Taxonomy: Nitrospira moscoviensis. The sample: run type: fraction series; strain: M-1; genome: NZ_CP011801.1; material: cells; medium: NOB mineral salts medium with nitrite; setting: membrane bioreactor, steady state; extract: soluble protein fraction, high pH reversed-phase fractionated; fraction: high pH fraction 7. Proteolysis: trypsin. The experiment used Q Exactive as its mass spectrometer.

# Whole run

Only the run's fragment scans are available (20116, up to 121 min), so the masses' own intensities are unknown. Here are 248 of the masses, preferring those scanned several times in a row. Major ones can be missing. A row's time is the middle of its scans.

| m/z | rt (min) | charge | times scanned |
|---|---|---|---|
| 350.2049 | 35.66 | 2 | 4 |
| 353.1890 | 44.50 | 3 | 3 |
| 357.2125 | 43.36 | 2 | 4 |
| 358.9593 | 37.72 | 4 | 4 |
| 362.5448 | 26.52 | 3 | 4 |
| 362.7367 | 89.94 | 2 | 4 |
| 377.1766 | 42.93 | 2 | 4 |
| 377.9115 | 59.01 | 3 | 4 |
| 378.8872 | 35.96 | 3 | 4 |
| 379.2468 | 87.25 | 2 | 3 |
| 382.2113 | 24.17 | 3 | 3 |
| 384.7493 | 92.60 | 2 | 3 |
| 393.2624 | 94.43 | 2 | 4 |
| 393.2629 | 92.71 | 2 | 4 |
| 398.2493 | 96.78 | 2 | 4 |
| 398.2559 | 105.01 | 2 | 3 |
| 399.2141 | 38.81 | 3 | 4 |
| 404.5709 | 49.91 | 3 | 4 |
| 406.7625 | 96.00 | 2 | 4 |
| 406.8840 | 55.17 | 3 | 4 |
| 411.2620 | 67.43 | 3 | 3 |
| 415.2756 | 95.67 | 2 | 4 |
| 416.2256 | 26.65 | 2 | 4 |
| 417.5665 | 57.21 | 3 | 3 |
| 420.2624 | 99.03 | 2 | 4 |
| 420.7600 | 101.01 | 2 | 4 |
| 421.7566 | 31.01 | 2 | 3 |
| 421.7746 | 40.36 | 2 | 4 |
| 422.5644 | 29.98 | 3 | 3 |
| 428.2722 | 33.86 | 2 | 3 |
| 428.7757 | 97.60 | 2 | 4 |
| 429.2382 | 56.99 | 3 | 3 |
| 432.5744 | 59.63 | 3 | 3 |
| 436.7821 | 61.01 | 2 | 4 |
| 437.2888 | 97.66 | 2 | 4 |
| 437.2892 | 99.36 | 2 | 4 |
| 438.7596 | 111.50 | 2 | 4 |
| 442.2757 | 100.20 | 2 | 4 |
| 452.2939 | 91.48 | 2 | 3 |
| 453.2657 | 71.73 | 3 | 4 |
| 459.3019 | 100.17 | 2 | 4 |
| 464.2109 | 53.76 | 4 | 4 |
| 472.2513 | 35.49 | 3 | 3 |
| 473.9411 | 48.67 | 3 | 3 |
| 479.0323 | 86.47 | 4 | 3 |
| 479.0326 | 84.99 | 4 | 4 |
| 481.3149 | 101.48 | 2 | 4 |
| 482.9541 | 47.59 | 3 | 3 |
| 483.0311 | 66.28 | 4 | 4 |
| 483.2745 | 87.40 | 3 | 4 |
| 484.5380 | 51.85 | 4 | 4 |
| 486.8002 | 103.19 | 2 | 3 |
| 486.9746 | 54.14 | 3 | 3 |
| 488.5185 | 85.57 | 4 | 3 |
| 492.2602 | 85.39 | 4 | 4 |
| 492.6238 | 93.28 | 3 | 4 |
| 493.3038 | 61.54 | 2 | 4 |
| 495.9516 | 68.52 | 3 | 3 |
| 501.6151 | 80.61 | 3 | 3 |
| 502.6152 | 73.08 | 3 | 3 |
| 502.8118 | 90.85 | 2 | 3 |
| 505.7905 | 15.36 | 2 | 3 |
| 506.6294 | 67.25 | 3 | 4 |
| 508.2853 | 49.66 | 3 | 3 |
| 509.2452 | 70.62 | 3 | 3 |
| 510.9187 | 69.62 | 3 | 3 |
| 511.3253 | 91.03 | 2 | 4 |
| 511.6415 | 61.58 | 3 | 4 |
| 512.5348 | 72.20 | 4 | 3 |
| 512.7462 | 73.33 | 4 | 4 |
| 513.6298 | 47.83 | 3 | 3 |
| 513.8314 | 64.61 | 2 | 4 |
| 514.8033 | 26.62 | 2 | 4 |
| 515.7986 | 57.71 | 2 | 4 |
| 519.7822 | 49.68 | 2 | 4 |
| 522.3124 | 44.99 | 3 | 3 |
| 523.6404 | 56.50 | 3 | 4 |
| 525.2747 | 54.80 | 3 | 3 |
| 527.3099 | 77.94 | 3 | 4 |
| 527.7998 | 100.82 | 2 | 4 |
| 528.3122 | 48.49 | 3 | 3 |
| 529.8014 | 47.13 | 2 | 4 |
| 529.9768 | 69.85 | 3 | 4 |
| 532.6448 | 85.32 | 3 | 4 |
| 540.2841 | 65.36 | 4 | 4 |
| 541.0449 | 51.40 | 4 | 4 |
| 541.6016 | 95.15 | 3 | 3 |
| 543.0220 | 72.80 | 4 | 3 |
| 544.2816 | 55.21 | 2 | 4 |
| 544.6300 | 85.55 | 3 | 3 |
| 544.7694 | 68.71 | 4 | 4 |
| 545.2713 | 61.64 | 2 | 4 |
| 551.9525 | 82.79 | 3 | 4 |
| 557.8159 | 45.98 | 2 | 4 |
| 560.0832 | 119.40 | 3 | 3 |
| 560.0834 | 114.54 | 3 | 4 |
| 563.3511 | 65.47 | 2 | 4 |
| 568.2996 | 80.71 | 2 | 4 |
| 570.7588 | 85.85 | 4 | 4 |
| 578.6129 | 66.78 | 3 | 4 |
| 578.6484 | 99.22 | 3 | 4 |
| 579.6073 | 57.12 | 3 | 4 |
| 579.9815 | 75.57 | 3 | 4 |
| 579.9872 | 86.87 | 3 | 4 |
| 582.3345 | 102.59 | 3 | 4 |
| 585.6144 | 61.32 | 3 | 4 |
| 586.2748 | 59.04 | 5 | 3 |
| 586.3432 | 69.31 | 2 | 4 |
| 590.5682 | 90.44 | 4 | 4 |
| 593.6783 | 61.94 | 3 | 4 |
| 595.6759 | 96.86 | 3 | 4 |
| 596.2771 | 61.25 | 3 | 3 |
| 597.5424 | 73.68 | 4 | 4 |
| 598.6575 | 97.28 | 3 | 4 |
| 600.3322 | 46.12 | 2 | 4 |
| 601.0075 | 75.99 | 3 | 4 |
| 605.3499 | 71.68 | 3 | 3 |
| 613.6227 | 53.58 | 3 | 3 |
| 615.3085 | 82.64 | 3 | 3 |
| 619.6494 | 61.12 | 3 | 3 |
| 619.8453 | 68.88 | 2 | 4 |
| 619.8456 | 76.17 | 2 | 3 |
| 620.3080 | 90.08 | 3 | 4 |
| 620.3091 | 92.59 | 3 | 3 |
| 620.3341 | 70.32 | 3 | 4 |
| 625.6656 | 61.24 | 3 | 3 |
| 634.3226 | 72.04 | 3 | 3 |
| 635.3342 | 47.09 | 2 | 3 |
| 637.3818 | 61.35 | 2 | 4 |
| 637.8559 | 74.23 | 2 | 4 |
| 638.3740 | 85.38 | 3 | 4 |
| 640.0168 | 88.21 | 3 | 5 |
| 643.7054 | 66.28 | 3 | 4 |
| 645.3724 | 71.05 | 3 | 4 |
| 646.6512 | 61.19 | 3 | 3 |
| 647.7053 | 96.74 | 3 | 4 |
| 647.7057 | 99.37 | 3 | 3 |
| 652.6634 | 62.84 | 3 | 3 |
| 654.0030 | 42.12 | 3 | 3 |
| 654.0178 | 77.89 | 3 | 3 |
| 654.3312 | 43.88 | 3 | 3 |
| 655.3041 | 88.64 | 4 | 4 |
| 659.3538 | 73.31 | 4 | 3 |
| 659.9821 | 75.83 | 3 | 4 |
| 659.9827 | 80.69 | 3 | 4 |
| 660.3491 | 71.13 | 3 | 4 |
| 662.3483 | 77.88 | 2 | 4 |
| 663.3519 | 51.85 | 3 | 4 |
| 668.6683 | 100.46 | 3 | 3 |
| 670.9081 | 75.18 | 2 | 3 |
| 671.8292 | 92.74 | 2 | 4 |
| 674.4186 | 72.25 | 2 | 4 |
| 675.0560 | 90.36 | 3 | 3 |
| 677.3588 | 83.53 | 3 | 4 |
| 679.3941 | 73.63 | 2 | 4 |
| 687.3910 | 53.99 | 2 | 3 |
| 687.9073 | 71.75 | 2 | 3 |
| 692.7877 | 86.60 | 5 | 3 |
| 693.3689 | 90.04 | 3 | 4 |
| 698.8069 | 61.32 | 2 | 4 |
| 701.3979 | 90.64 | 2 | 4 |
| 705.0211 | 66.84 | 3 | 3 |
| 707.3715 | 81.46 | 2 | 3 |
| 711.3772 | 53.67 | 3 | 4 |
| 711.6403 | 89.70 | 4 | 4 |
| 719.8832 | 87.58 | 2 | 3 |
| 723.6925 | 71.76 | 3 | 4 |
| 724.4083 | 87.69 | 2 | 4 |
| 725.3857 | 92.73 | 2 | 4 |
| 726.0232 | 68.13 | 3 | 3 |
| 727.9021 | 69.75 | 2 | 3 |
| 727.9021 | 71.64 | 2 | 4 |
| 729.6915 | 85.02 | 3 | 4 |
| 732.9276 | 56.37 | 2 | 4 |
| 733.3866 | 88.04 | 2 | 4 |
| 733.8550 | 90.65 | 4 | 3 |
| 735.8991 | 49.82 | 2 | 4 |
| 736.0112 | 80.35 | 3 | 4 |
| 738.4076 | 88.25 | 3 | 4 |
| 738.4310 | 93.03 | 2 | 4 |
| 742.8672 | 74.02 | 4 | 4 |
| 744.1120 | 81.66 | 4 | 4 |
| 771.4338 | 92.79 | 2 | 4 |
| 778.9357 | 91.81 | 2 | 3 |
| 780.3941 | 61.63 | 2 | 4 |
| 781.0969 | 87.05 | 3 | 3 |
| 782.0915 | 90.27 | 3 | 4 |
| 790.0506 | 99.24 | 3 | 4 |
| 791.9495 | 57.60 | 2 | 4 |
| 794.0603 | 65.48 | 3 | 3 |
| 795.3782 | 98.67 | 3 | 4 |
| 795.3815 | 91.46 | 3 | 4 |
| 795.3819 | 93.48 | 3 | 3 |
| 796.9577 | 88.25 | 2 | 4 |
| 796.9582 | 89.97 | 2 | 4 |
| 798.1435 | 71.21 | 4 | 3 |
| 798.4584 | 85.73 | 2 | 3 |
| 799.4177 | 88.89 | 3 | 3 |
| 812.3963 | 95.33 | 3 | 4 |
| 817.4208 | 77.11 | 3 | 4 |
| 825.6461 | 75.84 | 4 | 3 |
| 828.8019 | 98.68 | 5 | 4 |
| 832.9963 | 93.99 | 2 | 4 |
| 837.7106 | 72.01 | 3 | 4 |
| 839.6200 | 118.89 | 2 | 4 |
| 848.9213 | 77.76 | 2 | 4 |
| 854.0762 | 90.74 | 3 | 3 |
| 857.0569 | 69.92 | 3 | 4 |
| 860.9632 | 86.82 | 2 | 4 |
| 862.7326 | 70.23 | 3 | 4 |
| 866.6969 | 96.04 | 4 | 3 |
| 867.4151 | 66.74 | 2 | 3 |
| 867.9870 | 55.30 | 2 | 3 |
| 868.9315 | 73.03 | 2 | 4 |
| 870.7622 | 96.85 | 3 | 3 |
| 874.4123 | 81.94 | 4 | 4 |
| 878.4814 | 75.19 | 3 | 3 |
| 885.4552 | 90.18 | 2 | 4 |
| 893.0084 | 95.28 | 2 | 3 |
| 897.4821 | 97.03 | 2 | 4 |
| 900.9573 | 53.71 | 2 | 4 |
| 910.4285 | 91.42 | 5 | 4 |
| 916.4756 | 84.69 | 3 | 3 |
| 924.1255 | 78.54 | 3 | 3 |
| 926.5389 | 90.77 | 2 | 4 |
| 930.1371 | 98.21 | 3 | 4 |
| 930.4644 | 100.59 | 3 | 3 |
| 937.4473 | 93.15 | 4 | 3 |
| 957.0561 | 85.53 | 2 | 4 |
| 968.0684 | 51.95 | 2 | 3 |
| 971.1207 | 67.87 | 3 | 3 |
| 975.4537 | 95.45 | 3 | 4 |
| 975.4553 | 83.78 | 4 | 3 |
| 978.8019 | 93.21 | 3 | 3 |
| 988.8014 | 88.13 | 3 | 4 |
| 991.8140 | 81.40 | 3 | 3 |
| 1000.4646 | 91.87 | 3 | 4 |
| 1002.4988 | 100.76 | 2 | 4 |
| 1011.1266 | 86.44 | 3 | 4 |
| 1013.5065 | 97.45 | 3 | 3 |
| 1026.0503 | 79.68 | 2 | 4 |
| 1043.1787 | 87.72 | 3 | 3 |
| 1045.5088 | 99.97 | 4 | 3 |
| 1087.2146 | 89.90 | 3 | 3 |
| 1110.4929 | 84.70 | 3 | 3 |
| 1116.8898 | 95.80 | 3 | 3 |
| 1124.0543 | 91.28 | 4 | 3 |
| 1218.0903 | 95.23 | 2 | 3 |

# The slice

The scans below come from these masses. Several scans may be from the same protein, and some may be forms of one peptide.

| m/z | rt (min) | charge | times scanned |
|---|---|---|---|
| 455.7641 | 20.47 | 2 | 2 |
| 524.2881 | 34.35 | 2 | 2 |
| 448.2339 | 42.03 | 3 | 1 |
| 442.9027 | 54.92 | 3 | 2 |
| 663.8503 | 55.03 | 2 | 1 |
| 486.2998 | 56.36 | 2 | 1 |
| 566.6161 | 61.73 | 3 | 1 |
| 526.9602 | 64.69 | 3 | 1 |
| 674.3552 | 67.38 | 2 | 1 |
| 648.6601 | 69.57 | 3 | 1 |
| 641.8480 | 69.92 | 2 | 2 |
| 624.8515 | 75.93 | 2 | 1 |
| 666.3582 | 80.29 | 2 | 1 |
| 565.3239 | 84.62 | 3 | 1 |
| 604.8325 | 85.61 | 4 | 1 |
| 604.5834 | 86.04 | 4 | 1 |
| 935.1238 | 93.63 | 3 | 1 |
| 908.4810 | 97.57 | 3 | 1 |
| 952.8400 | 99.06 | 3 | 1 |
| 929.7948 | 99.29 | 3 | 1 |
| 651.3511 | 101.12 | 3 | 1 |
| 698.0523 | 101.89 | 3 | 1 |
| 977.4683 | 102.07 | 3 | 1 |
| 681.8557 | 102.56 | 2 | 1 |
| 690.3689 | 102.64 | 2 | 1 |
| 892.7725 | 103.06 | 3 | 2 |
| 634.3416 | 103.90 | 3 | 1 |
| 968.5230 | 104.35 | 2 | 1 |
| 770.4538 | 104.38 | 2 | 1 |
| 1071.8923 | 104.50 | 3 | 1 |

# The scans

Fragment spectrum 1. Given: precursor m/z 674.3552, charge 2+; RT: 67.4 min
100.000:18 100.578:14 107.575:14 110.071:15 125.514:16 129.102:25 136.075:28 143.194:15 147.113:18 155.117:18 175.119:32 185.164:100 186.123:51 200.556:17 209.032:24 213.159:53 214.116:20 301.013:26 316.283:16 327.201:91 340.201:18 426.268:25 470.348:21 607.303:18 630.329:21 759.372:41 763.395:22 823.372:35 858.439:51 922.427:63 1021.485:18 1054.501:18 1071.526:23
Labelled peaks:
m/z 175.119: y1 +R
m/z 607.303: y4 +WM(+15.99)V
m/z 823.372: y6 +ES
m/z 213.159: b2 +VL
m/z 327.201: b3 +N
m/z 426.268: b4 +V
m/z 630.329: y5-CH4SO
m/z 759.372: y6-CH4SO
m/z 858.439: y7-CH4SO
m/z 185.164: a2
Possible peptides:
* VLNVVESWM(+15.99)VR, 0.99
Protein: DUF262 domain-containing protein (NITMOv2_3340, A0A0K2GFJ8)

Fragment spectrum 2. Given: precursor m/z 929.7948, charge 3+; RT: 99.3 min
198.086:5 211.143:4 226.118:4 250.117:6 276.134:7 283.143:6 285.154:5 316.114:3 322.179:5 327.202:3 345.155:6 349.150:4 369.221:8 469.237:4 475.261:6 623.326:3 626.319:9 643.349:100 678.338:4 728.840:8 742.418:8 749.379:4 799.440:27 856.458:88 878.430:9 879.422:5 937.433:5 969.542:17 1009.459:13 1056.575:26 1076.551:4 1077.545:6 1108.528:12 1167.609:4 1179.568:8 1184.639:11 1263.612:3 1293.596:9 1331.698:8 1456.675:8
Labelled peaks:
m/z 475.261: y4
m/z 643.349: y6 +PA
m/z 322.179: y6 2+
m/z 742.418: y7 +V
m/z 799.440: y8 +G
m/z 856.458: y9 +G
m/z 969.542: y10 +L
m/z 1056.575: y11 +S
m/z 1184.639: y12 +Q
m/z 1331.698: y13 +F
m/z 678.338: b6
m/z 749.379: b7 +A
m/z 878.430: b8 +E
m/z 1009.459: b9 +M
m/z 1108.528: b10 +V
m/z 1179.568: b11 +A
m/z 1456.675: b13 +NY
m/z 728.840: b13 2+
m/z 626.319: y6-NH3
m/z 1167.609: y12-NH3
m/z 276.134: FQ internal
m/z 285.154: VAN internal
m/z 316.114: DAE internal
m/z 327.202: LGGV internal
m/z 349.150: ANY internal
m/z 469.237: PASNV internal
Possible peptides:
* KYASLDAEMVANYFQSLGGVPASNVR, 0.99
Protein: Peptidase C14 caspase domain-containing protein (NITMOv2_3684, A0A0K2GGK9)

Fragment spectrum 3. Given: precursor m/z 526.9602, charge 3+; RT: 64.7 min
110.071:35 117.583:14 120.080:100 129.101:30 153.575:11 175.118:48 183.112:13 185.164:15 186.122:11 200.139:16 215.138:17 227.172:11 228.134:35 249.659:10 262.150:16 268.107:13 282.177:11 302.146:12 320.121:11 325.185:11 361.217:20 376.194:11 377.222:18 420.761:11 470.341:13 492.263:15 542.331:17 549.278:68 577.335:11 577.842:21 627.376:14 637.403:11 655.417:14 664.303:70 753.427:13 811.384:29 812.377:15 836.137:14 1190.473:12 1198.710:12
Labelled peaks:
m/z 175.118: y1 +R
m/z 262.150: y2 +S
m/z 361.217: y3 +V
m/z 492.263: y4 +M
m/z 549.278: y5 +G
m/z 664.303: y6 +D
m/z 811.384: y7 +F
m/z 200.139: b2 +AK
m/z 542.331: b5 +QTI
m/z 655.417: b6 +L
m/z 183.112: b2-NH3
m/z 637.403: b6-H2O
m/z 215.138: TI internal
m/z 320.121: FDG internal
m/z 120.080: F immonium
Possible peptides:
* AKQTILLFDGMVSR, 0.99
Protein: Peptidase C14 caspase domain-containing protein (NITMOv2_3684, A0A0K2GGK9)

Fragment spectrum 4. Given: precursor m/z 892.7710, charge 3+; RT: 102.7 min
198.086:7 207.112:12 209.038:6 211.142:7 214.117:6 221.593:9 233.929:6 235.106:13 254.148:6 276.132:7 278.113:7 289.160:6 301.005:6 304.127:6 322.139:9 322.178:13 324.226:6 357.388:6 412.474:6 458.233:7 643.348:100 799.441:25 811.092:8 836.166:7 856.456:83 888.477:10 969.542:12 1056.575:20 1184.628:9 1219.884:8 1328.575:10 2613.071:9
Labelled peaks:
m/z 643.348: y6
m/z 322.178: y6 2+
m/z 799.441: y8 +GV
m/z 856.456: y9 +G
m/z 969.542: y10 +L
m/z 1056.575: y11 +S
m/z 1184.628: y12 +Q
m/z 235.106: b2 +YA
m/z 322.139: b3 +S
m/z 458.233: y4-NH3
m/z 304.127: b3-H2O
m/z 207.112: a2
m/z 214.117: NV internal
m/z 254.148: GVP internal
m/z 276.132: FQ internal
m/z 278.113: NY internal
Possible peptides:
* YASLDAEM(+15.99)VANYFQSLGGVPASNVR at M+1, 0.85
* YASLDAEM(+15.99)VAN(+0.98)YFQSLGGVPASNVR, 0.05
Protein: Peptidase C14 caspase domain-containing protein (NITMOv2_3684, A0A0K2GGK9)

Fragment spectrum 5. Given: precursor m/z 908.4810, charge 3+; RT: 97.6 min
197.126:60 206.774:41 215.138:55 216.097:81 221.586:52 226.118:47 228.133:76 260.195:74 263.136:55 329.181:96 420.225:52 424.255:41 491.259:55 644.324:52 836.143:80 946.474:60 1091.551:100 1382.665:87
Labelled peaks:
m/z 260.195: y2 +IK
m/z 420.225: y3 +C(+57.02)
m/z 491.259: y4 +A
m/z 1091.551: y20 2+
m/z 215.138: b2 +LT
m/z 329.181: b4 +GG
m/z 197.126: b2-H2O
m/z 424.255: b5-H2O
m/z 216.097: TGG internal
m/z 228.133: GGL internal
Possible peptides:
* LTGGLVGVLTEDGKTQLYSDALAC(+57.02)IK at M+1, 0.60
Protein: UvrABC system protein A (uvrA, A0A0K2G7P1), if the peptide is right

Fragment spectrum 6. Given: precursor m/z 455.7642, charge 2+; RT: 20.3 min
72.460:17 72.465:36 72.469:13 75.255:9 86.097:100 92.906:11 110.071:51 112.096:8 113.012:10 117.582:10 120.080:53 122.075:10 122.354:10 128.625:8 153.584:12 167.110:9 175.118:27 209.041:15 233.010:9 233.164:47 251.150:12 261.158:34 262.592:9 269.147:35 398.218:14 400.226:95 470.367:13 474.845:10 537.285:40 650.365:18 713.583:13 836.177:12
Labelled peaks:
m/z 175.118: y1 +R
m/z 400.226: y3 +PQ
m/z 537.285: y4 +H
m/z 269.147: y4 2+
m/z 650.365: y5 +L
m/z 261.158: b2 +IF
m/z 233.164: a2
m/z 251.150: LH internal
m/z 398.218: FLH internal
m/z 86.097: L/I immonium
m/z 110.071: H immonium
m/z 120.080: F immonium
Possible peptides:
* IFLHPQR, 0.98
Protein: DUF262 domain-containing protein (NITMOv2_3340, A0A0K2GFJ8)

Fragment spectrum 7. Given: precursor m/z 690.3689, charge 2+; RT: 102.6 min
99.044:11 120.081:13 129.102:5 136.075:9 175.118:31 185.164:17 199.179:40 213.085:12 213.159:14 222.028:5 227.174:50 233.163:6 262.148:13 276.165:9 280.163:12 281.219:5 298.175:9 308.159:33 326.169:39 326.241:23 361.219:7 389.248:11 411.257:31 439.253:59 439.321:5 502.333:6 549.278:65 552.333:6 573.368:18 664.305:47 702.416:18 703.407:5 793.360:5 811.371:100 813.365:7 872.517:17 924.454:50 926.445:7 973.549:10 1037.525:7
Relative to scan 3, this peptide measures about 199.14 Da lighter. Shared peaks include scan 3's y1, y2, y3, y5, y6 and y7.
Labelled peaks:
m/z 175.118: y1 +R
m/z 262.148: y2 +S
m/z 361.219: y3 +V
m/z 549.278: y5 +GM
m/z 664.305: y6 +D
m/z 811.371: y7 +F
m/z 924.454: y8 +L
m/z 793.360: y7-H2O
m/z 213.085: b2-NH3
m/z 326.169: b3-NH3
m/z 439.253: b4-NH3
m/z 552.333: b5-NH3
m/z 120.081: F immonium
Possible peptides:
* QTILLFDGMVSR, 0.99
Protein: Peptidase C14 caspase domain-containing protein (NITMOv2_3684, A0A0K2GGK9)
Probable co-eluting peptide: LLVLVDPDTQTGLEALLTR/3 at m/z 689.73, with b2 227.174, y2 276.165, b3 326.241, y3 389.248, y4 502.333, y5 573.368, y8 872.517

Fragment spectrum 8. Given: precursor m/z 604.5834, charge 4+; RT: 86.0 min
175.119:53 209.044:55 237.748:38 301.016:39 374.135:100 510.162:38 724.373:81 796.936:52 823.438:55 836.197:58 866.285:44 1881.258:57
Labelled peaks:
m/z 175.119: y1 +R
m/z 796.936: y13 2+
m/z 724.373: b8
m/z 823.438: b9 +V
Possible peptides:
* AARPAGAEVVDQLNTLIHDIRR, 0.60
Protein: histidine kinase (NITMOv2_0515, A0A0K2G7L0), if the peptide is right

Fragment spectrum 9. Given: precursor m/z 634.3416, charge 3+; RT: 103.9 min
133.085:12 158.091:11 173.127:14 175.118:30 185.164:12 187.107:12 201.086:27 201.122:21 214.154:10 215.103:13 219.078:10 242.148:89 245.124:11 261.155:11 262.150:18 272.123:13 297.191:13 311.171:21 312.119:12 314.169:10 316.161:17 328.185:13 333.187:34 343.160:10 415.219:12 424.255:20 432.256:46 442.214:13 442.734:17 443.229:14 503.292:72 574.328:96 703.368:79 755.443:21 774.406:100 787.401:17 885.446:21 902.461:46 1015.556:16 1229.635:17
Labelled peaks:
m/z 175.118: y1 +R
m/z 262.150: y2 +S
m/z 333.187: y3 +A
m/z 432.256: y4 +V
m/z 503.292: y5 +A
m/z 574.328: y6 +A
m/z 703.368: y7 +E
m/z 774.406: y8 +A
m/z 902.461: y9 +Q
m/z 1015.556: y10 +L
m/z 1229.635: y12 +DV
m/z 242.148: b3 +AGI
m/z 787.401: b8
m/z 158.091: y1-NH3
m/z 245.124: y2-NH3
m/z 316.161: y3-NH3
m/z 885.446: y9-NH3
m/z 442.734: y9-H2O 2+
m/z 442.214: b5-H2O
m/z 214.154: a3
m/z 173.127: SI-CO internal
m/z 187.107: VD-CO internal
m/z 201.086: AE internal
m/z 201.122: SI internal
m/z 215.103: VD internal
m/z 219.078: MS internal
m/z 272.123: AEA internal
m/z 314.169: VDV internal
m/z 328.185: IVD internal
m/z 343.160: AEAA internal
m/z 415.219: SIVD internal
Possible peptides:
* AGIMSIVDVLQAEAAVASR, 0.99
Protein: Putative Outer membrane efflux protein (NITMOv2_3577, A0A0K2GGL0)

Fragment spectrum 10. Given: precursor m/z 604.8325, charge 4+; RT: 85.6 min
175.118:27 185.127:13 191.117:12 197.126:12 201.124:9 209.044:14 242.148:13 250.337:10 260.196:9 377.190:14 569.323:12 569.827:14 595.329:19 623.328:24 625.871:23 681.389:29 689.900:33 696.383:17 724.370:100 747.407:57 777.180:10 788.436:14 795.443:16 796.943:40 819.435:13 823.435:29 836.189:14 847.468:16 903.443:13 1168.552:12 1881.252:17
Labelled peaks:
m/z 175.118: y1 +R
m/z 696.383: y5
m/z 569.323: y9 2+
m/z 625.871: y10 2+ +L
m/z 689.900: y11 2+ +Q
m/z 747.407: y12 2+ +D
m/z 796.943: y13 2+ +V
m/z 595.329: b7
m/z 724.370: b8 +E
m/z 823.435: b9 +V
m/z 681.389: y11-NH3 2+
m/z 788.436: y13-NH3 2+
m/z 795.443: a9
m/z 242.148: QL internal
m/z 569.827: y9 2+ isotope
Possible peptides:
* AARPAGAEVVDQLNTLIHDIRR at M+1, 0.90
Protein: histidine kinase (NITMOv2_0515, A0A0K2G7L0)

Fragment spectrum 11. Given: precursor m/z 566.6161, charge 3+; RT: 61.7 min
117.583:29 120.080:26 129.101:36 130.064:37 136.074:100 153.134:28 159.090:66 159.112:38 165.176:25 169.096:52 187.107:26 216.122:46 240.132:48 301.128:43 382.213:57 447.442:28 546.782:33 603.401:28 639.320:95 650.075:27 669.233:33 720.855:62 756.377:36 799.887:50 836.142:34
Labelled peaks:
m/z 382.213: y6 2+
m/z 639.320: y10 2+
m/z 720.855: y11 2+ +Y
m/z 756.377: y12 2+ +A
m/z 799.887: y13 2+ +S
m/z 187.107: b2 +VS
m/z 169.096: b2-H2O
m/z 240.132: b3-H2O
m/z 159.112: a2
m/z 301.128: WN internal
m/z 120.080: F immonium
m/z 136.074: Y immonium
m/z 159.090: W immonium
Possible peptides:
* VSAYWNVDFTRPSR, 0.90
Protein: asparagine synthase (glutamine-hydrolyzing) (NITMOv2_3390, A0A0K2GGN6)

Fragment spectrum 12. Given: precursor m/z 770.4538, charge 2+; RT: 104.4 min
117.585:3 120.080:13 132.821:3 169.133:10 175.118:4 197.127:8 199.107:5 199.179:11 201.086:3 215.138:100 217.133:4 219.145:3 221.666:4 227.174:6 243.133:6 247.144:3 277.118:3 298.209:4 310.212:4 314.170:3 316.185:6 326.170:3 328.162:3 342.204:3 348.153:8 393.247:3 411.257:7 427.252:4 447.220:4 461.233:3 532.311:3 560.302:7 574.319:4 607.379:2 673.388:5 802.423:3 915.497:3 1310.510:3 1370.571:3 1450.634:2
Labelled peaks:
m/z 215.138: y2 +PV
m/z 316.185: y3 +T
m/z 227.174: b2 +II
m/z 298.209: b3 +A
m/z 427.252: b4 +E
m/z 574.319: b5 +F
m/z 673.388: b6 +V
m/z 197.127: y2-H2O
m/z 411.257: y4-H2O
m/z 607.379: y6-H2O
m/z 199.179: a2
m/z 199.107: TP internal
m/z 201.086: AE internal
m/z 243.133: LE internal
m/z 247.144: FV internal
m/z 277.118: EF internal
m/z 310.212: PVL internal
m/z 314.170: IAE internal
m/z 326.170: EPV internal
m/z 348.153: AEF internal
m/z 447.220: AEFV internal
m/z 461.233: IAEF internal
m/z 120.080: F immonium
Possible peptides:
* IIAEFVLEPVLTPV, 0.99
Protein: histidine kinase (NITMOv2_0515, A0A0K2G7L0)

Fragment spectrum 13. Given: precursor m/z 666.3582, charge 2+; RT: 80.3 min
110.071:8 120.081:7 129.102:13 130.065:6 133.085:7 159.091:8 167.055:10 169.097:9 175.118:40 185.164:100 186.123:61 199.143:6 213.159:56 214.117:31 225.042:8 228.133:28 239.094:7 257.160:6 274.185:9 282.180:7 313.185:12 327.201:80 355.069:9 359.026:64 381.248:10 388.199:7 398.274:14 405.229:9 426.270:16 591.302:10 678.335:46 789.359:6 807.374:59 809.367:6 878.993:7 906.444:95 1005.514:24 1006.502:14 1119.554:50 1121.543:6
Compared with scan 1, the neutral mass is about 15.99 Da lighter. Shared peaks include scan 1's b2, b3, b4 and y1. Shifted by that mass: that scan's y4 to 591.302, y6 to 807.374.
Labelled peaks:
m/z 175.118: y1 +R
m/z 274.185: y2 +V
m/z 405.229: y3 +M
m/z 591.302: y4 +W
m/z 678.335: y5 +S
m/z 807.374: y6 +E
m/z 906.444: y7 +V
m/z 1005.514: y8 +V
m/z 1119.554: y9 +N
m/z 213.159: b2 +VL
m/z 327.201: b3 +N
m/z 426.270: b4 +V
m/z 257.160: y2-NH3
m/z 388.199: y3-NH3
m/z 789.359: y6-H2O
m/z 185.164: a2
m/z 398.274: a4
m/z 186.123: NV-CO internal
m/z 199.143: VV internal
m/z 214.117: NV internal
m/z 228.133: LN internal
m/z 313.185: NVV internal
m/z 159.091: W immonium
Possible peptides:
* VLNVVESWMVR, 0.99
Protein: DUF262 domain-containing protein (NITMOv2_3340, A0A0K2GFJ8)

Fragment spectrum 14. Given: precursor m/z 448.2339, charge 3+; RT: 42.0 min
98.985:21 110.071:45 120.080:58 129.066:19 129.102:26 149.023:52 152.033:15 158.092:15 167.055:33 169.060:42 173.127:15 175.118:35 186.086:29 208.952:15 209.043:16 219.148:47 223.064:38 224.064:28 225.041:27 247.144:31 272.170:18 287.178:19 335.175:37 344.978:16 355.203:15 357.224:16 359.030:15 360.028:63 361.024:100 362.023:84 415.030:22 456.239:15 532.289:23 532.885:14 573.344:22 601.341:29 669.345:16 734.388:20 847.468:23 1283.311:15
Labelled peaks:
m/z 175.118: y1 +R
m/z 272.170: y2 +P
m/z 532.289: y4 +IM(+15.99)
m/z 669.345: y5 +H
m/z 335.175: y5 2+
m/z 456.239: y7 2+ +IE
m/z 186.086: b2 +GQ
m/z 734.388: y6-CH4SO
m/z 847.468: y7-CH4SO
m/z 169.060: b2-NH3
m/z 158.092: a2
m/z 110.071: H immonium
m/z 120.080: F immonium
Possible peptides:
* GQFVIEHIM(+15.99)PR, 0.99
Protein: DUF262 domain-containing protein (NITMOv2_3340, A0A0K2GFJ8)

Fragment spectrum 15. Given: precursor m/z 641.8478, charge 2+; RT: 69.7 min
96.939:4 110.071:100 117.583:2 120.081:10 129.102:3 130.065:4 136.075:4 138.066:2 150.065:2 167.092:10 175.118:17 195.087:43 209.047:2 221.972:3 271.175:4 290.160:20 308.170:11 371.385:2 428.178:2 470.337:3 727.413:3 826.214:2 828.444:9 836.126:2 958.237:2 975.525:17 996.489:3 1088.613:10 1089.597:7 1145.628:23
Labelled peaks:
m/z 175.118: y1 +R
m/z 727.413: y5
m/z 975.525: y7 +FT
m/z 1088.613: y8 +L
m/z 1145.628: y9 +G
m/z 195.087: b2 +HG
m/z 308.170: b3 +L
m/z 271.175: y2-NH3
m/z 290.160: b3-H2O
m/z 167.092: a2
m/z 428.178: TYY internal
m/z 110.071: H immonium
m/z 120.081: F immonium
m/z 136.075: Y immonium
Possible peptides:
* HGLFTYYLLR, 0.99
Protein: Peptidase C14 caspase domain-containing protein (NITMOv2_3684, A0A0K2GGK9)

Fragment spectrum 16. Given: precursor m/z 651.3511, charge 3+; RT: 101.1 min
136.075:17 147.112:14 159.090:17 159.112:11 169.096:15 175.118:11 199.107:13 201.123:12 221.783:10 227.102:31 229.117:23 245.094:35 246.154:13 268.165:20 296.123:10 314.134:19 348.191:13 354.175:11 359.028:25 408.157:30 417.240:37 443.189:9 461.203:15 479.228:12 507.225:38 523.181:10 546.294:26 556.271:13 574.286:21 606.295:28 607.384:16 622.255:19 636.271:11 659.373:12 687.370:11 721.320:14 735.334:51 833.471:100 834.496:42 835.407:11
Labelled peaks:
m/z 147.112: y1 +K
m/z 607.384: y5
m/z 833.471: y7 +PE
m/z 417.240: y7 2+
m/z 229.117: b2 +ID
m/z 636.271: b5 +PM(+15.99)Y
m/z 735.334: b6 +V
m/z 201.123: a2
m/z 296.123: PES-H2O internal
m/z 314.134: PES internal
m/z 348.191: SFL internal
m/z 408.157: PM(+15.99)Y internal
m/z 461.203: PESF internal
m/z 507.225: PM(+15.99)YV internal
m/z 523.181: DPM(+15.99)Y internal
m/z 574.286: PESFL internal
m/z 606.295: PM(+15.99)YVV internal
m/z 687.370: PESFLL internal
m/z 136.075: Y immonium
Possible peptides:
* IDPM(+15.99)YVVVSVPESFLLK, 0.90
Protein: RND efflux system, membrane fusion protein (NITMOv2_0024, A0A0K2G6A9)

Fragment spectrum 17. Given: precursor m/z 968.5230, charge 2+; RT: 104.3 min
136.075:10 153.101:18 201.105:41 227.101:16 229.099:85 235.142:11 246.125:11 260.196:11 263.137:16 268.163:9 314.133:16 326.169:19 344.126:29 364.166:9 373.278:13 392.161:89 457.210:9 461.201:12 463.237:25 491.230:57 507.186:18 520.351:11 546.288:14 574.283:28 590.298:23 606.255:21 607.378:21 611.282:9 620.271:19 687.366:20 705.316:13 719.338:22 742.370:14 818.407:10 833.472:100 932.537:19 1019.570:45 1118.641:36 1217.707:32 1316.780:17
Compared with scan 16, the neutral mass is about 16.00 Da lighter. Shared peaks include scan 16's y5 and y7. Moved by the same mass: that scan's b5 to 620.271, b6 to 719.338.
Labelled peaks:
m/z 260.196: y2 +LK
m/z 373.278: y3 +L
m/z 520.351: y4 +F
m/z 607.378: y5 +S
m/z 833.472: y7 +PE
m/z 932.537: y8 +V
m/z 1019.570: y9 +S
m/z 1118.641: y10 +V
m/z 1217.707: y11 +V
m/z 1316.780: y12 +V
m/z 326.169: b3 +IDP
m/z 457.210: b4 +M
m/z 620.271: b5 +Y
m/z 719.338: b6 +V
m/z 818.407: b7 +V
m/z 314.133: PES internal
m/z 344.126: DPM internal
m/z 392.161: PMY internal
m/z 461.201: PESF internal
m/z 491.230: PMYV internal
m/z 507.186: DPMY internal
m/z 574.283: PESFL internal
m/z 590.298: PMYVV internal
m/z 687.366: PESFLL internal
m/z 136.075: Y immonium
Possible peptides:
* IDPMYVVVSVPESFLLK, 0.99
Protein: RND efflux system, membrane fusion protein (NITMOv2_0024, A0A0K2G6A9)

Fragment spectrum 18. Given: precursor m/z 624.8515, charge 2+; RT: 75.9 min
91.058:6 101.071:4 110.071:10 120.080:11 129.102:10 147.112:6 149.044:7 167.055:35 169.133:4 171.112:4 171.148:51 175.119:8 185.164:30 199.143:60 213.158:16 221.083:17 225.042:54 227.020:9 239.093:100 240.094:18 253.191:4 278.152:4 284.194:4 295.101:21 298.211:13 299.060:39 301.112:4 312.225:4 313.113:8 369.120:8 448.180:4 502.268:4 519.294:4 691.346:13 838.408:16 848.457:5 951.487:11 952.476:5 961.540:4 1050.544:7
Labelled peaks:
m/z 147.112: y1 +K
m/z 278.152: y2 +M
m/z 519.294: y4 +QL
m/z 691.346: y6 +GD
m/z 838.408: y7 +F
m/z 951.487: y8 +L
m/z 199.143: b2 +VV
m/z 298.211: b3 +V
m/z 129.102: y1-H2O
m/z 502.268: y4-NH3
m/z 171.148: a2
m/z 301.112: GDQ internal
m/z 312.225: VVL internal
m/z 448.180: FGDQ internal
m/z 101.071: Q immonium
m/z 120.080: F immonium
Possible peptides:
* VVVLFGDQLMK, 0.99
Protein: Peptide chain release factor 3 (prfC, A0A0K2GBV2)

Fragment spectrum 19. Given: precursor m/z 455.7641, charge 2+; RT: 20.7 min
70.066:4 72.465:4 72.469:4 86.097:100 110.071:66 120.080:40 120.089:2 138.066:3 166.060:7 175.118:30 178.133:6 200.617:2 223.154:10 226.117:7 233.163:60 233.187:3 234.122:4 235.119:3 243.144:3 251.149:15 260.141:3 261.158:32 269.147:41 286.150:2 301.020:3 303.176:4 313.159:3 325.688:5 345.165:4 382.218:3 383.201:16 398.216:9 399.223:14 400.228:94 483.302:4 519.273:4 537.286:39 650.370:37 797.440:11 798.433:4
The same precursor as scan 6 and at about the same time. The peaks in common include scan 6's b2, y1, y3, y4, y4 2+ and y5.
Labelled peaks:
m/z 175.118: y1 +R
m/z 303.176: y2 +Q
m/z 400.228: y3 +P
m/z 537.286: y4 +H
m/z 269.147: y4 2+
m/z 650.370: y5 +L
m/z 325.688: y5 2+
m/z 797.440: y6 +F
m/z 399.223: y6 2+
m/z 261.158: b2 +IF
m/z 286.150: y2-NH3
m/z 382.218: y3-H2O
m/z 383.201: y3-NH3
m/z 519.273: y4-H2O
m/z 233.163: a2
m/z 223.154: LH-CO internal
m/z 226.117: PQ internal
m/z 235.119: HP internal
m/z 251.149: LH internal
m/z 398.216: FLH internal
m/z 70.066: P immonium
m/z 86.097: L/I immonium
m/z 110.071: H immonium
m/z 120.080: F immonium
Possible peptides:
* IFLHPQR, 0.99
Protein: DUF262 domain-containing protein (NITMOv2_3340, A0A0K2GFJ8)

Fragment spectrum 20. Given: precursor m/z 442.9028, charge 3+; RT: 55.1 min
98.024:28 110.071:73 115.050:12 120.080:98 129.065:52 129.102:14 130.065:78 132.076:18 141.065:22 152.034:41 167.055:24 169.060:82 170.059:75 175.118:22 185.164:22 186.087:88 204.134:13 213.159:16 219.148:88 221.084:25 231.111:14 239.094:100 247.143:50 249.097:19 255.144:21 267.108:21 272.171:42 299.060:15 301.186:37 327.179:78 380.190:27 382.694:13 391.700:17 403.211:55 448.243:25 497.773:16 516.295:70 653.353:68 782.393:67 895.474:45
Against scan 14, this peptide measures about 15.99 Da lighter. Recurring here: scan 14's b2, y1 and y2. Moved by the same mass, divided by the ion's charge: that scan's y4 to 516.295, y5 to 653.353, y5 2+ to 327.179, y7 2+ to 448.243.
Labelled peaks:
m/z 175.118: y1 +R
m/z 272.171: y2 +P
m/z 403.211: y3 +M
m/z 516.295: y4 +I
m/z 653.353: y5 +H
m/z 327.179: y5 2+
m/z 782.393: y6 +E
m/z 391.700: y6 2+
m/z 895.474: y7 +I
m/z 448.243: y7 2+
m/z 497.773: y8 2+ +V
m/z 186.087: b2 +GQ
m/z 255.144: y2-NH3
m/z 382.694: y6-H2O 2+
m/z 169.060: b2-NH3
m/z 185.164: VI-CO internal
m/z 213.159: VI internal
m/z 219.148: FV-CO internal
m/z 247.143: FV internal
m/z 249.097: EH-H2O internal
m/z 267.108: EH internal
m/z 380.190: IEH internal
m/z 110.071: H immonium
m/z 120.080: F immonium
Possible peptides:
* GQFVIEHIMPR, 0.99
Protein: DUF262 domain-containing protein (NITMOv2_3340, A0A0K2GFJ8)

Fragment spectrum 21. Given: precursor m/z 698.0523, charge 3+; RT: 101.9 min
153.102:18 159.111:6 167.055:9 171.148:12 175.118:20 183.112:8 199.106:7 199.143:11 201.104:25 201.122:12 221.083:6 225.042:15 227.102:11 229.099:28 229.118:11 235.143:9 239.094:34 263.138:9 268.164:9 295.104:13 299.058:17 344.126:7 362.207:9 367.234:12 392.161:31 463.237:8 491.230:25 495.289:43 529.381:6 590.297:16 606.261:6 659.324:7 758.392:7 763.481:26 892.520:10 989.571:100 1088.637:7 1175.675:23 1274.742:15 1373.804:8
Against scan 17, the neutral mass is about 156.10 Da heavier. Shifted by that mass: scan 17's y3 to 529.381 (y4 here), y5 to 763.481 (y6 here), y7 to 989.571 (y8 here), y8 to 1088.637 (y9 here), y9 to 1175.675 (y10 here).
Labelled peaks:
m/z 175.118: y1 +R
m/z 529.381: y4 +LLK
m/z 763.481: y6 +SF
m/z 892.520: y7 +E
m/z 989.571: y8 +P
m/z 495.289: y8 2+
m/z 1088.637: y9 +V
m/z 1175.675: y10 +S
m/z 1274.742: y11 +V
m/z 1373.804: y12 +V
m/z 229.118: b2 +ID
m/z 201.122: a2
m/z 171.148: VV-CO internal
m/z 199.106: PE-CO internal
m/z 199.143: VV internal
m/z 201.104: PM-CO internal
m/z 227.102: PE internal
m/z 229.099: PM internal
m/z 235.143: YV-CO internal
m/z 263.138: YV internal
m/z 344.126: DPM internal
m/z 362.207: YVV internal
m/z 392.161: PMY internal
m/z 491.230: PMYV internal
m/z 590.297: PMYVV internal
Possible peptides:
* IDPMYVVVSVPESFLLKR, 0.99
Protein: RND efflux system, membrane fusion protein (NITMOv2_0024, A0A0K2G6A9)

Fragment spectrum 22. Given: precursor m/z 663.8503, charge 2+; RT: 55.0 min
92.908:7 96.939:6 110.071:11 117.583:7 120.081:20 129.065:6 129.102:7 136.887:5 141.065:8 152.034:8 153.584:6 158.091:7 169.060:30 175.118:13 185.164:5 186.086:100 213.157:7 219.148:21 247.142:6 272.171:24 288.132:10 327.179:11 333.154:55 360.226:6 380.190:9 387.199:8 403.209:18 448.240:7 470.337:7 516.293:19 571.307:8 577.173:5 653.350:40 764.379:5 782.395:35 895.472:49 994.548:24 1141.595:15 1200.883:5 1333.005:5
Same neutral mass as scan 20, at another charge and at about the same time. Shared peaks include scan 20's y2, y3, y4, y5, y5 2+, y6, y7 and y7 2+.
Labelled peaks:
m/z 175.118: y1 +R
m/z 272.171: y2 +P
m/z 403.209: y3 +M
m/z 516.293: y4 +I
m/z 653.350: y5 +H
m/z 327.179: y5 2+
m/z 782.395: y6 +E
m/z 895.472: y7 +I
m/z 448.240: y7 2+
m/z 994.548: y8 +V
m/z 571.307: y9 2+ +F
m/z 186.086: b2 +GQ
m/z 333.154: b3 +F
m/z 764.379: y6-H2O
m/z 169.060: b2-NH3
m/z 158.091: a2
m/z 185.164: VI-CO internal
m/z 213.157: VI internal
m/z 219.148: FV-CO internal
m/z 247.142: FV internal
m/z 360.226: FVI internal
m/z 380.190: IEH internal
m/z 110.071: H immonium
m/z 120.081: F immonium
Possible peptides:
* GQFVIEHIMPR, 0.99
Protein: DUF262 domain-containing protein (NITMOv2_3340, A0A0K2GFJ8)

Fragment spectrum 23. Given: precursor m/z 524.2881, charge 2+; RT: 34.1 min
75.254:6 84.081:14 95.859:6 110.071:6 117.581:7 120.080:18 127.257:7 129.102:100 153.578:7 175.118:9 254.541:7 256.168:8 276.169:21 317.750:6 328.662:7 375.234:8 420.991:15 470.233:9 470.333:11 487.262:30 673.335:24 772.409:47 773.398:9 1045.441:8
Labelled peaks:
m/z 175.118: y1 +R
m/z 487.262: y4 +PTN
m/z 673.335: y5 +W
m/z 772.409: y6 +V
m/z 276.169: b2 +FK
m/z 375.234: b3 +V
m/z 470.233: y4-NH3
m/z 328.662: y5-NH3 2+
m/z 84.081: K-NH3 immonium
m/z 120.080: F immonium
Possible peptides:
* FKVWPTNR, 0.99
Protein: DUF262 domain-containing protein (NITMOv2_3340, A0A0K2GFJ8)

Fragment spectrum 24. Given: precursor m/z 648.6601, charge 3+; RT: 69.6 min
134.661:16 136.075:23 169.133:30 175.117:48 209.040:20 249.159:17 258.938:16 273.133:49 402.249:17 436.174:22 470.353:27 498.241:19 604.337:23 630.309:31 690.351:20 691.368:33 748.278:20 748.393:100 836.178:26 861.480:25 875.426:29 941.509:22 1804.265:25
Labelled peaks:
m/z 175.117: y1 +R
m/z 402.249: y3 +VQ
m/z 604.337: y5 +TT
m/z 691.368: y6 +S
m/z 748.393: y7 +G
m/z 861.480: y8 +L
m/z 436.174: b7 2+
Possible peptides:
* LNDMMHELVLGSTTVQR, 0.90
Protein: asparagine synthase (glutamine-hydrolyzing) (NITMOv2_3390, A0A0K2GGN6)

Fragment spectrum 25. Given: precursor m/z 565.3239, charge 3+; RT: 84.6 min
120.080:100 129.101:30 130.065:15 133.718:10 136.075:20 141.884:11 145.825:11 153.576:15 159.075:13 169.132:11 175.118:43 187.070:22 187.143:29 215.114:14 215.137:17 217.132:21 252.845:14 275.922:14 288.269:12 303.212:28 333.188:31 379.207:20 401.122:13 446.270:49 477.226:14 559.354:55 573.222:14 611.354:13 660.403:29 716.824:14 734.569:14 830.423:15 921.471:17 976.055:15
Labelled peaks:
m/z 175.118: y1 +R
m/z 333.188: y3 +TG
m/z 446.270: y4 +L
m/z 559.354: y5 +L
m/z 660.403: y6 +T
m/z 187.070: b2 +DA
m/z 921.471: b9
m/z 215.114: y2-NH3
m/z 159.075: a2
Possible peptides:
* DALVHTLGNLTLLTGR, 0.90
Protein: DUF262 domain-containing protein (NITMOv2_3340, A0A0K2GFJ8)

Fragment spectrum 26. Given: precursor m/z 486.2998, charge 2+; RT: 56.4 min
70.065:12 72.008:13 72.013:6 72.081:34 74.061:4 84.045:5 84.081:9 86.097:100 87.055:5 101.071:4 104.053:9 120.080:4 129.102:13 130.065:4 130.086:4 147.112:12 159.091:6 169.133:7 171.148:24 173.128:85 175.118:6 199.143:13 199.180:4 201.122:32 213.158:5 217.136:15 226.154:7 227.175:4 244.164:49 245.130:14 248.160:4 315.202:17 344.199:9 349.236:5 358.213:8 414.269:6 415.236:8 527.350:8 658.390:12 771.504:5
Labelled peaks:
m/z 147.112: y1 +K
m/z 244.164: y2 +P
m/z 315.202: y3 +A
m/z 414.269: y4 +V
m/z 527.350: y5 +I
m/z 658.390: y6 +M
m/z 201.122: b2 +SL
m/z 129.102: y1-H2O
m/z 130.086: y1-NH3
m/z 226.154: y2-H2O
m/z 173.128: a2
m/z 199.180: LI-CO internal
m/z 213.158: IV internal
m/z 217.136: IM-CO internal
m/z 227.175: LI internal
m/z 245.130: IM internal
m/z 344.199: MIV internal
m/z 358.213: LIM internal
m/z 415.236: MIVA internal
m/z 70.065: P immonium
m/z 72.081: V immonium
m/z 84.081: K-NH3 immonium
m/z 86.097: L/I immonium
m/z 104.053: M immonium
Possible peptides:
* SLIMIVAPK, 0.99
Protein: Translation initiation factor IF-3 (infC, A0A0K2G714)

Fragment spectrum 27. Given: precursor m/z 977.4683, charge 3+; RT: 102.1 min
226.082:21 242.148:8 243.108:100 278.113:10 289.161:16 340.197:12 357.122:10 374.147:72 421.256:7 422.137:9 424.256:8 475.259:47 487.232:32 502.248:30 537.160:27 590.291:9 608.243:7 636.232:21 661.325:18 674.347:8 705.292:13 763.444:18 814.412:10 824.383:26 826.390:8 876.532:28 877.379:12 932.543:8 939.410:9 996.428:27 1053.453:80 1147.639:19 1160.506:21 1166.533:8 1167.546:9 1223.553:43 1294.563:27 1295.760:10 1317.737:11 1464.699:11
Labelled peaks:
m/z 289.161: y2 +NR
m/z 475.259: y4 +SV
m/z 590.291: y5 +D
m/z 661.325: y6 +A
m/z 824.383: y7 +Y
m/z 939.410: y8 +D
m/z 996.428: y9 +G
m/z 1053.453: y10 +G
m/z 1166.533: y11 +L
m/z 1223.553: y12 +G
m/z 1464.699: y15 +GLA
m/z 243.108: b2 +NQ
m/z 374.147: b3 +M
m/z 487.232: b4 +L
m/z 226.082: b2-NH3
m/z 357.122: b3-NH3
m/z 242.148: GLA internal
m/z 674.347: PTLSFQ internal
m/z 1167.546: y11 isotope
Possible peptides:
* NQMLPTLSFQGTM(+15.99)GLAGLGGDYADSVNR at M+1, 0.85
Protein: Putative Outer membrane efflux protein (NITMOv2_3577, A0A0K2GGL0)

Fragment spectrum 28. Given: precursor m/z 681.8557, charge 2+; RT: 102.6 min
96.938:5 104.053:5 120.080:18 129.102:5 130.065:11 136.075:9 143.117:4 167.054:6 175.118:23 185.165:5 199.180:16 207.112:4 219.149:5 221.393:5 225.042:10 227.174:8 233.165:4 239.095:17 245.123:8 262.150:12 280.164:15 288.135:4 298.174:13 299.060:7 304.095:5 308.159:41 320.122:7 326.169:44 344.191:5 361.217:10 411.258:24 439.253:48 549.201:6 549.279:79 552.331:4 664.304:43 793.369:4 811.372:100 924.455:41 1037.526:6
Against scan 7, this peptide measures about 17.03 Da lighter. Recurring here: that scan's y1, y2, y3, y5, y6, y7 and y8.
Labelled peaks:
m/z 175.118: y1 +R
m/z 262.150: y2 +S
m/z 361.217: y3 +V
m/z 549.279: y5 +GM
m/z 664.304: y6 +D
m/z 811.372: y7 +F
m/z 924.455: y8 +L
m/z 326.169: b3 +(-17.03)-QTI
m/z 439.253: b4 +L
m/z 552.331: b5 +L
m/z 245.123: y2-NH3
m/z 344.191: y3-NH3
m/z 793.369: y7-H2O
m/z 308.159: b3-H2O
m/z 298.174: a3
m/z 411.258: a4
m/z 199.180: IL-CO internal
m/z 227.174: IL internal
m/z 288.135: GMV internal
m/z 304.095: DGM internal
m/z 320.122: FDG internal
m/z 104.053: M immonium
m/z 120.080: F immonium
Possible peptides:
* (-17.03)-QTILLFDGMVSR, 0.99
Protein: Peptidase C14 caspase domain-containing protein (NITMOv2_3684, A0A0K2GGK9)

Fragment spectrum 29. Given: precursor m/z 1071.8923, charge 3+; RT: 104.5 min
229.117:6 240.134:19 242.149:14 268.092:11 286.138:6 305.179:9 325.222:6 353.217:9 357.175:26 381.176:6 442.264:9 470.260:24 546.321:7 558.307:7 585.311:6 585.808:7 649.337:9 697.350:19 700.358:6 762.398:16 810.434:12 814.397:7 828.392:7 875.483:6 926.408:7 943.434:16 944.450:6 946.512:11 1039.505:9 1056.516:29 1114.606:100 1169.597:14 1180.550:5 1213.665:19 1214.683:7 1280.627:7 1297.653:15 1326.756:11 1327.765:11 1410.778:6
Labelled peaks:
m/z 305.179: y3 +TGK
m/z 546.321: y5 +QI
m/z 762.398: y7 +SE
m/z 875.483: y8 +L
m/z 946.512: y9 +A
m/z 1114.606: y11 +PA
m/z 1213.665: y12 +V
m/z 1326.756: y13 +L
m/z 286.138: b3 +LGD
m/z 357.175: b4 +A
m/z 470.260: b5 +I
m/z 814.397: b8 +TNE
m/z 943.434: b9 +E
m/z 1056.516: b10 +L
m/z 1169.597: b11 +L
m/z 1297.653: b12 +Q
m/z 926.408: b9-NH3
m/z 1039.505: b10-NH3
m/z 1280.627: b12-NH3
m/z 442.264: a5
m/z 229.117: LD internal
m/z 240.134: PAA internal
m/z 242.149: LQ internal
m/z 353.217: PAAL internal
m/z 1327.765: y13 isotope
Possible peptides:
* LGDAITNEELLQLDC(+57.02)TVLVPAALSEQITGK at M+2, 0.99
Protein: Glutamate dehydrogenase (gdhA, A0A0K2G876)

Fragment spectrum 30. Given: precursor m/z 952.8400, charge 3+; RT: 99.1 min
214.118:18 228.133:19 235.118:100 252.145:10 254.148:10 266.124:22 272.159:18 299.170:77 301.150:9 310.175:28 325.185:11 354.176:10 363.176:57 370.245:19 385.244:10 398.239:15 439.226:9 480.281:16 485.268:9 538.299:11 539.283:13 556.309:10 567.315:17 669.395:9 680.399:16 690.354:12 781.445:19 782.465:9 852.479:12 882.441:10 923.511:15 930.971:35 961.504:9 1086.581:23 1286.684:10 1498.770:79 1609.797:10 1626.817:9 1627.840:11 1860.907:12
Labelled peaks:
m/z 310.175: y2 +YK
m/z 480.281: y4 +GL
m/z 567.315: y5 +S
m/z 680.399: y6 +L
m/z 781.445: y7 +T
m/z 852.479: y8 +A
m/z 923.511: y9 +A
m/z 1086.581: y10 +Y
m/z 1286.684: y12 +TV
m/z 1498.770: y14 +PD
m/z 1626.817: y15 +Q
m/z 882.441: y16 2+ +H
m/z 930.971: y17 2+ +P
m/z 299.170: b3 +ALN
m/z 398.239: b4 +V
m/z 485.268: b5 +S
m/z 556.309: b6 +A
m/z 669.395: b7 +I
m/z 782.465: b8 +L
m/z 1609.797: y15-NH3
m/z 538.299: b6-H2O
m/z 539.283: b6-NH3
m/z 370.245: a4
m/z 214.118: NV internal
m/z 228.133: LN internal
m/z 235.118: PH internal
m/z 254.148: SAI-H2O internal
m/z 266.124: HQ internal
m/z 272.159: SAI internal
m/z 301.150: NVS internal
m/z 363.176: PHQ internal
m/z 385.244: SAIL internal
Possible peptides:
* ALNVSAILVDPHQPDTVYAATLSGLYK, 0.99
Protein: Sortilin N-terminal domain-containing protein (NITMOv2_0612, A0A0K2G7W5)

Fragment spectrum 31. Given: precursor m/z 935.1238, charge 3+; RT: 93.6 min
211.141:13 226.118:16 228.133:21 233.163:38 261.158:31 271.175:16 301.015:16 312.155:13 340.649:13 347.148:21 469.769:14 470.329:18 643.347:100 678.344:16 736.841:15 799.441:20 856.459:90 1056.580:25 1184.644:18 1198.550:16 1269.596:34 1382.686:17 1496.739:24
Against scan 2, this peptide measures about 15.99 Da heavier. Recurring here: that scan's b6, y6, y8, y9, y11 and y12. Shifted by that mass, divided by the ion's charge: scan 2's b13 2+ to 736.841.
Labelled peaks:
m/z 643.347: y6
m/z 799.441: y8 +GV
m/z 856.459: y9 +G
m/z 1056.580: y11 +SL
m/z 1184.644: y12 +Q
m/z 678.344: b6
m/z 736.841: b13 2+
m/z 228.133: LGG internal
Possible peptides:
* KYASLDAEM(+15.99)VANYFQSLGGVPASNVR, 0.90
Protein: Peptidase C14 caspase domain-containing protein (NITMOv2_3684, A0A0K2GGK9)

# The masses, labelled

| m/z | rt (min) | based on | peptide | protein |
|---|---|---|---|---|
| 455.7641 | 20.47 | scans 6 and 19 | IFLHPQR | DUF262 domain-containing protein (A0A0K2GFJ8) |
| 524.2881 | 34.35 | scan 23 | FKVWPTNR | DUF262 domain-containing protein (A0A0K2GFJ8) |
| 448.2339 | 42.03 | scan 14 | GQFVIEHIM(+15.99)PR | DUF262 domain-containing protein (A0A0K2GFJ8) |
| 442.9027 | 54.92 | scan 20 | GQFVIEHIMPR | DUF262 domain-containing protein (A0A0K2GFJ8) |
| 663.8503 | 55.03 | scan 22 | GQFVIEHIMPR | DUF262 domain-containing protein (A0A0K2GFJ8) |
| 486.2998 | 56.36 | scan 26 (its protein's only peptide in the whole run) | SLIMIVAPK | infC (rests on one peptide) |
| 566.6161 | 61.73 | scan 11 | VSAYWNVDFTRPSR | asparagine synthase (glutamine-hydrolyzing) (A0A0K2GGN6) |
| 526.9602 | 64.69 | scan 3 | AKQTILLFDGMVSR | Peptidase C14 caspase domain-containing protein (A0A0K2GGK9) |
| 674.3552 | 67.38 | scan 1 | VLNVVESWM(+15.99)VR | DUF262 domain-containing protein (A0A0K2GFJ8) |
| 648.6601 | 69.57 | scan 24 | LNDMMHELVLGSTTVQR | asparagine synthase (glutamine-hydrolyzing) (A0A0K2GGN6) |
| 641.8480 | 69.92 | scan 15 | HGLFTYYLLR | Peptidase C14 caspase domain-containing protein (A0A0K2GGK9) |
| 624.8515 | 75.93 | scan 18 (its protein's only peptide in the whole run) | VVVLFGDQLMK | prfC (rests on one peptide) |
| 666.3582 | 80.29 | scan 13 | VLNVVESWMVR | DUF262 domain-containing protein (A0A0K2GFJ8) |
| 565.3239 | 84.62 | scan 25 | DALVHTLGNLTLLTGR | DUF262 domain-containing protein (A0A0K2GFJ8) |
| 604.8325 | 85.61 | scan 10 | AARPAGAEVVDQLNTLIHDIRR at M+1 | histidine kinase (A0A0K2G7L0) |
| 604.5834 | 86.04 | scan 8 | AARPAGAEVVDQLNTLIHDIRR (uncertain) | histidine kinase (A0A0K2G7L0), if the peptide is right |
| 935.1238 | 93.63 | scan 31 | KYASLDAEM(+15.99)VANYFQSLGGVPASNVR | Peptidase C14 caspase domain-containing protein (A0A0K2GGK9) |
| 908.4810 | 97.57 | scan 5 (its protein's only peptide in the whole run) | LTGGLVGVLTEDGKTQLYSDALAC(+57.02)IK at M+1 (uncertain) | uvrA, if the peptide is right (rests on one peptide) |
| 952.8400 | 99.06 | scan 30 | ALNVSAILVDPHQPDTVYAATLSGLYK | Sortilin N-terminal domain-containing protein (A0A0K2G7W5) |
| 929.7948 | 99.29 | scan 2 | KYASLDAEMVANYFQSLGGVPASNVR | Peptidase C14 caspase domain-containing protein (A0A0K2GGK9) |
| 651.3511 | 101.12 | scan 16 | IDPM(+15.99)YVVVSVPESFLLK | RND efflux system, membrane fusion protein (A0A0K2G6A9) |
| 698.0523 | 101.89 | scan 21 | IDPMYVVVSVPESFLLKR | RND efflux system, membrane fusion protein (A0A0K2G6A9) |
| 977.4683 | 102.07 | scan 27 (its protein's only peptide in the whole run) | NQMLPTLSFQGTM(+15.99)GLAGLGGDYADSVNR at M+1 | Putative Outer membrane efflux protein (A0A0K2GGL0) (rests on one peptide) |
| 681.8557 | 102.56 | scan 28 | (-17.03)-QTILLFDGMVSR | Peptidase C14 caspase domain-containing protein (A0A0K2GGK9) |
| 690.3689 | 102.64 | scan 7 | QTILLFDGMVSR | Peptidase C14 caspase domain-containing protein (A0A0K2GGK9) |
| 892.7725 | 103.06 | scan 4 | YASLDAEM(+15.99)VANYFQSLGGVPASNVR at M+1 | Peptidase C14 caspase domain-containing protein (A0A0K2GGK9) |
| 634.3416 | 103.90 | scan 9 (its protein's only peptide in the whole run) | AGIMSIVDVLQAEAAVASR | Putative Outer membrane efflux protein (A0A0K2GGL0) (rests on one peptide) |
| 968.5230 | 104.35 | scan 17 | IDPMYVVVSVPESFLLK | RND efflux system, membrane fusion protein (A0A0K2G6A9) |
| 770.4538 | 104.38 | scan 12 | IIAEFVLEPVLTPV | histidine kinase (A0A0K2G7L0) |
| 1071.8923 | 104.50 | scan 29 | LGDAITNEELLQLDC(+57.02)TVLVPAALSEQITGK at M+2 | gdhA |

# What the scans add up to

- Scans 1, 6, 13, 14, 19, 20, 22, 23 and 25: 5 peptides of DUF262 domain-containing protein (NITMOv2_3340, A0A0K2GFJ8). These scans cover residues 11-17, 133-140, 389-399, 500-510 and 529-544 of its 731 residues.
- Scans 2, 3, 4, 7, 15, 28 and 31: 5 peptides of Peptidase C14 caspase domain-containing protein (NITMOv2_3684, A0A0K2GGK9). These scans cover residues 397-422, 498-511 and 551-560 of its 630 residues.
- Scans 9 and 27: 2 peptides of Putative Outer membrane efflux protein (NITMOv2_3577, A0A0K2GGL0). These scans cover residues 250-268 and 351-378 of its 520 residues.
- Scans 10 and 12: 2 peptides of histidine kinase (NITMOv2_0515, A0A0K2G7L0). These scans cover residues 107-128 and 262-275 of its 275 residues. Scan 8 may belong here too.
- Scans 11 and 24: 2 peptides of asparagine synthase (glutamine-hydrolyzing) (NITMOv2_3390, A0A0K2GGN6). These scans cover residues 207-220 and 565-581 of its 628 residues.
- Scans 16, 17 and 21: 2 peptides of RND efflux system, membrane fusion protein (NITMOv2_0024, A0A0K2G6A9). These scans cover residues 213-230 of its 415 residues.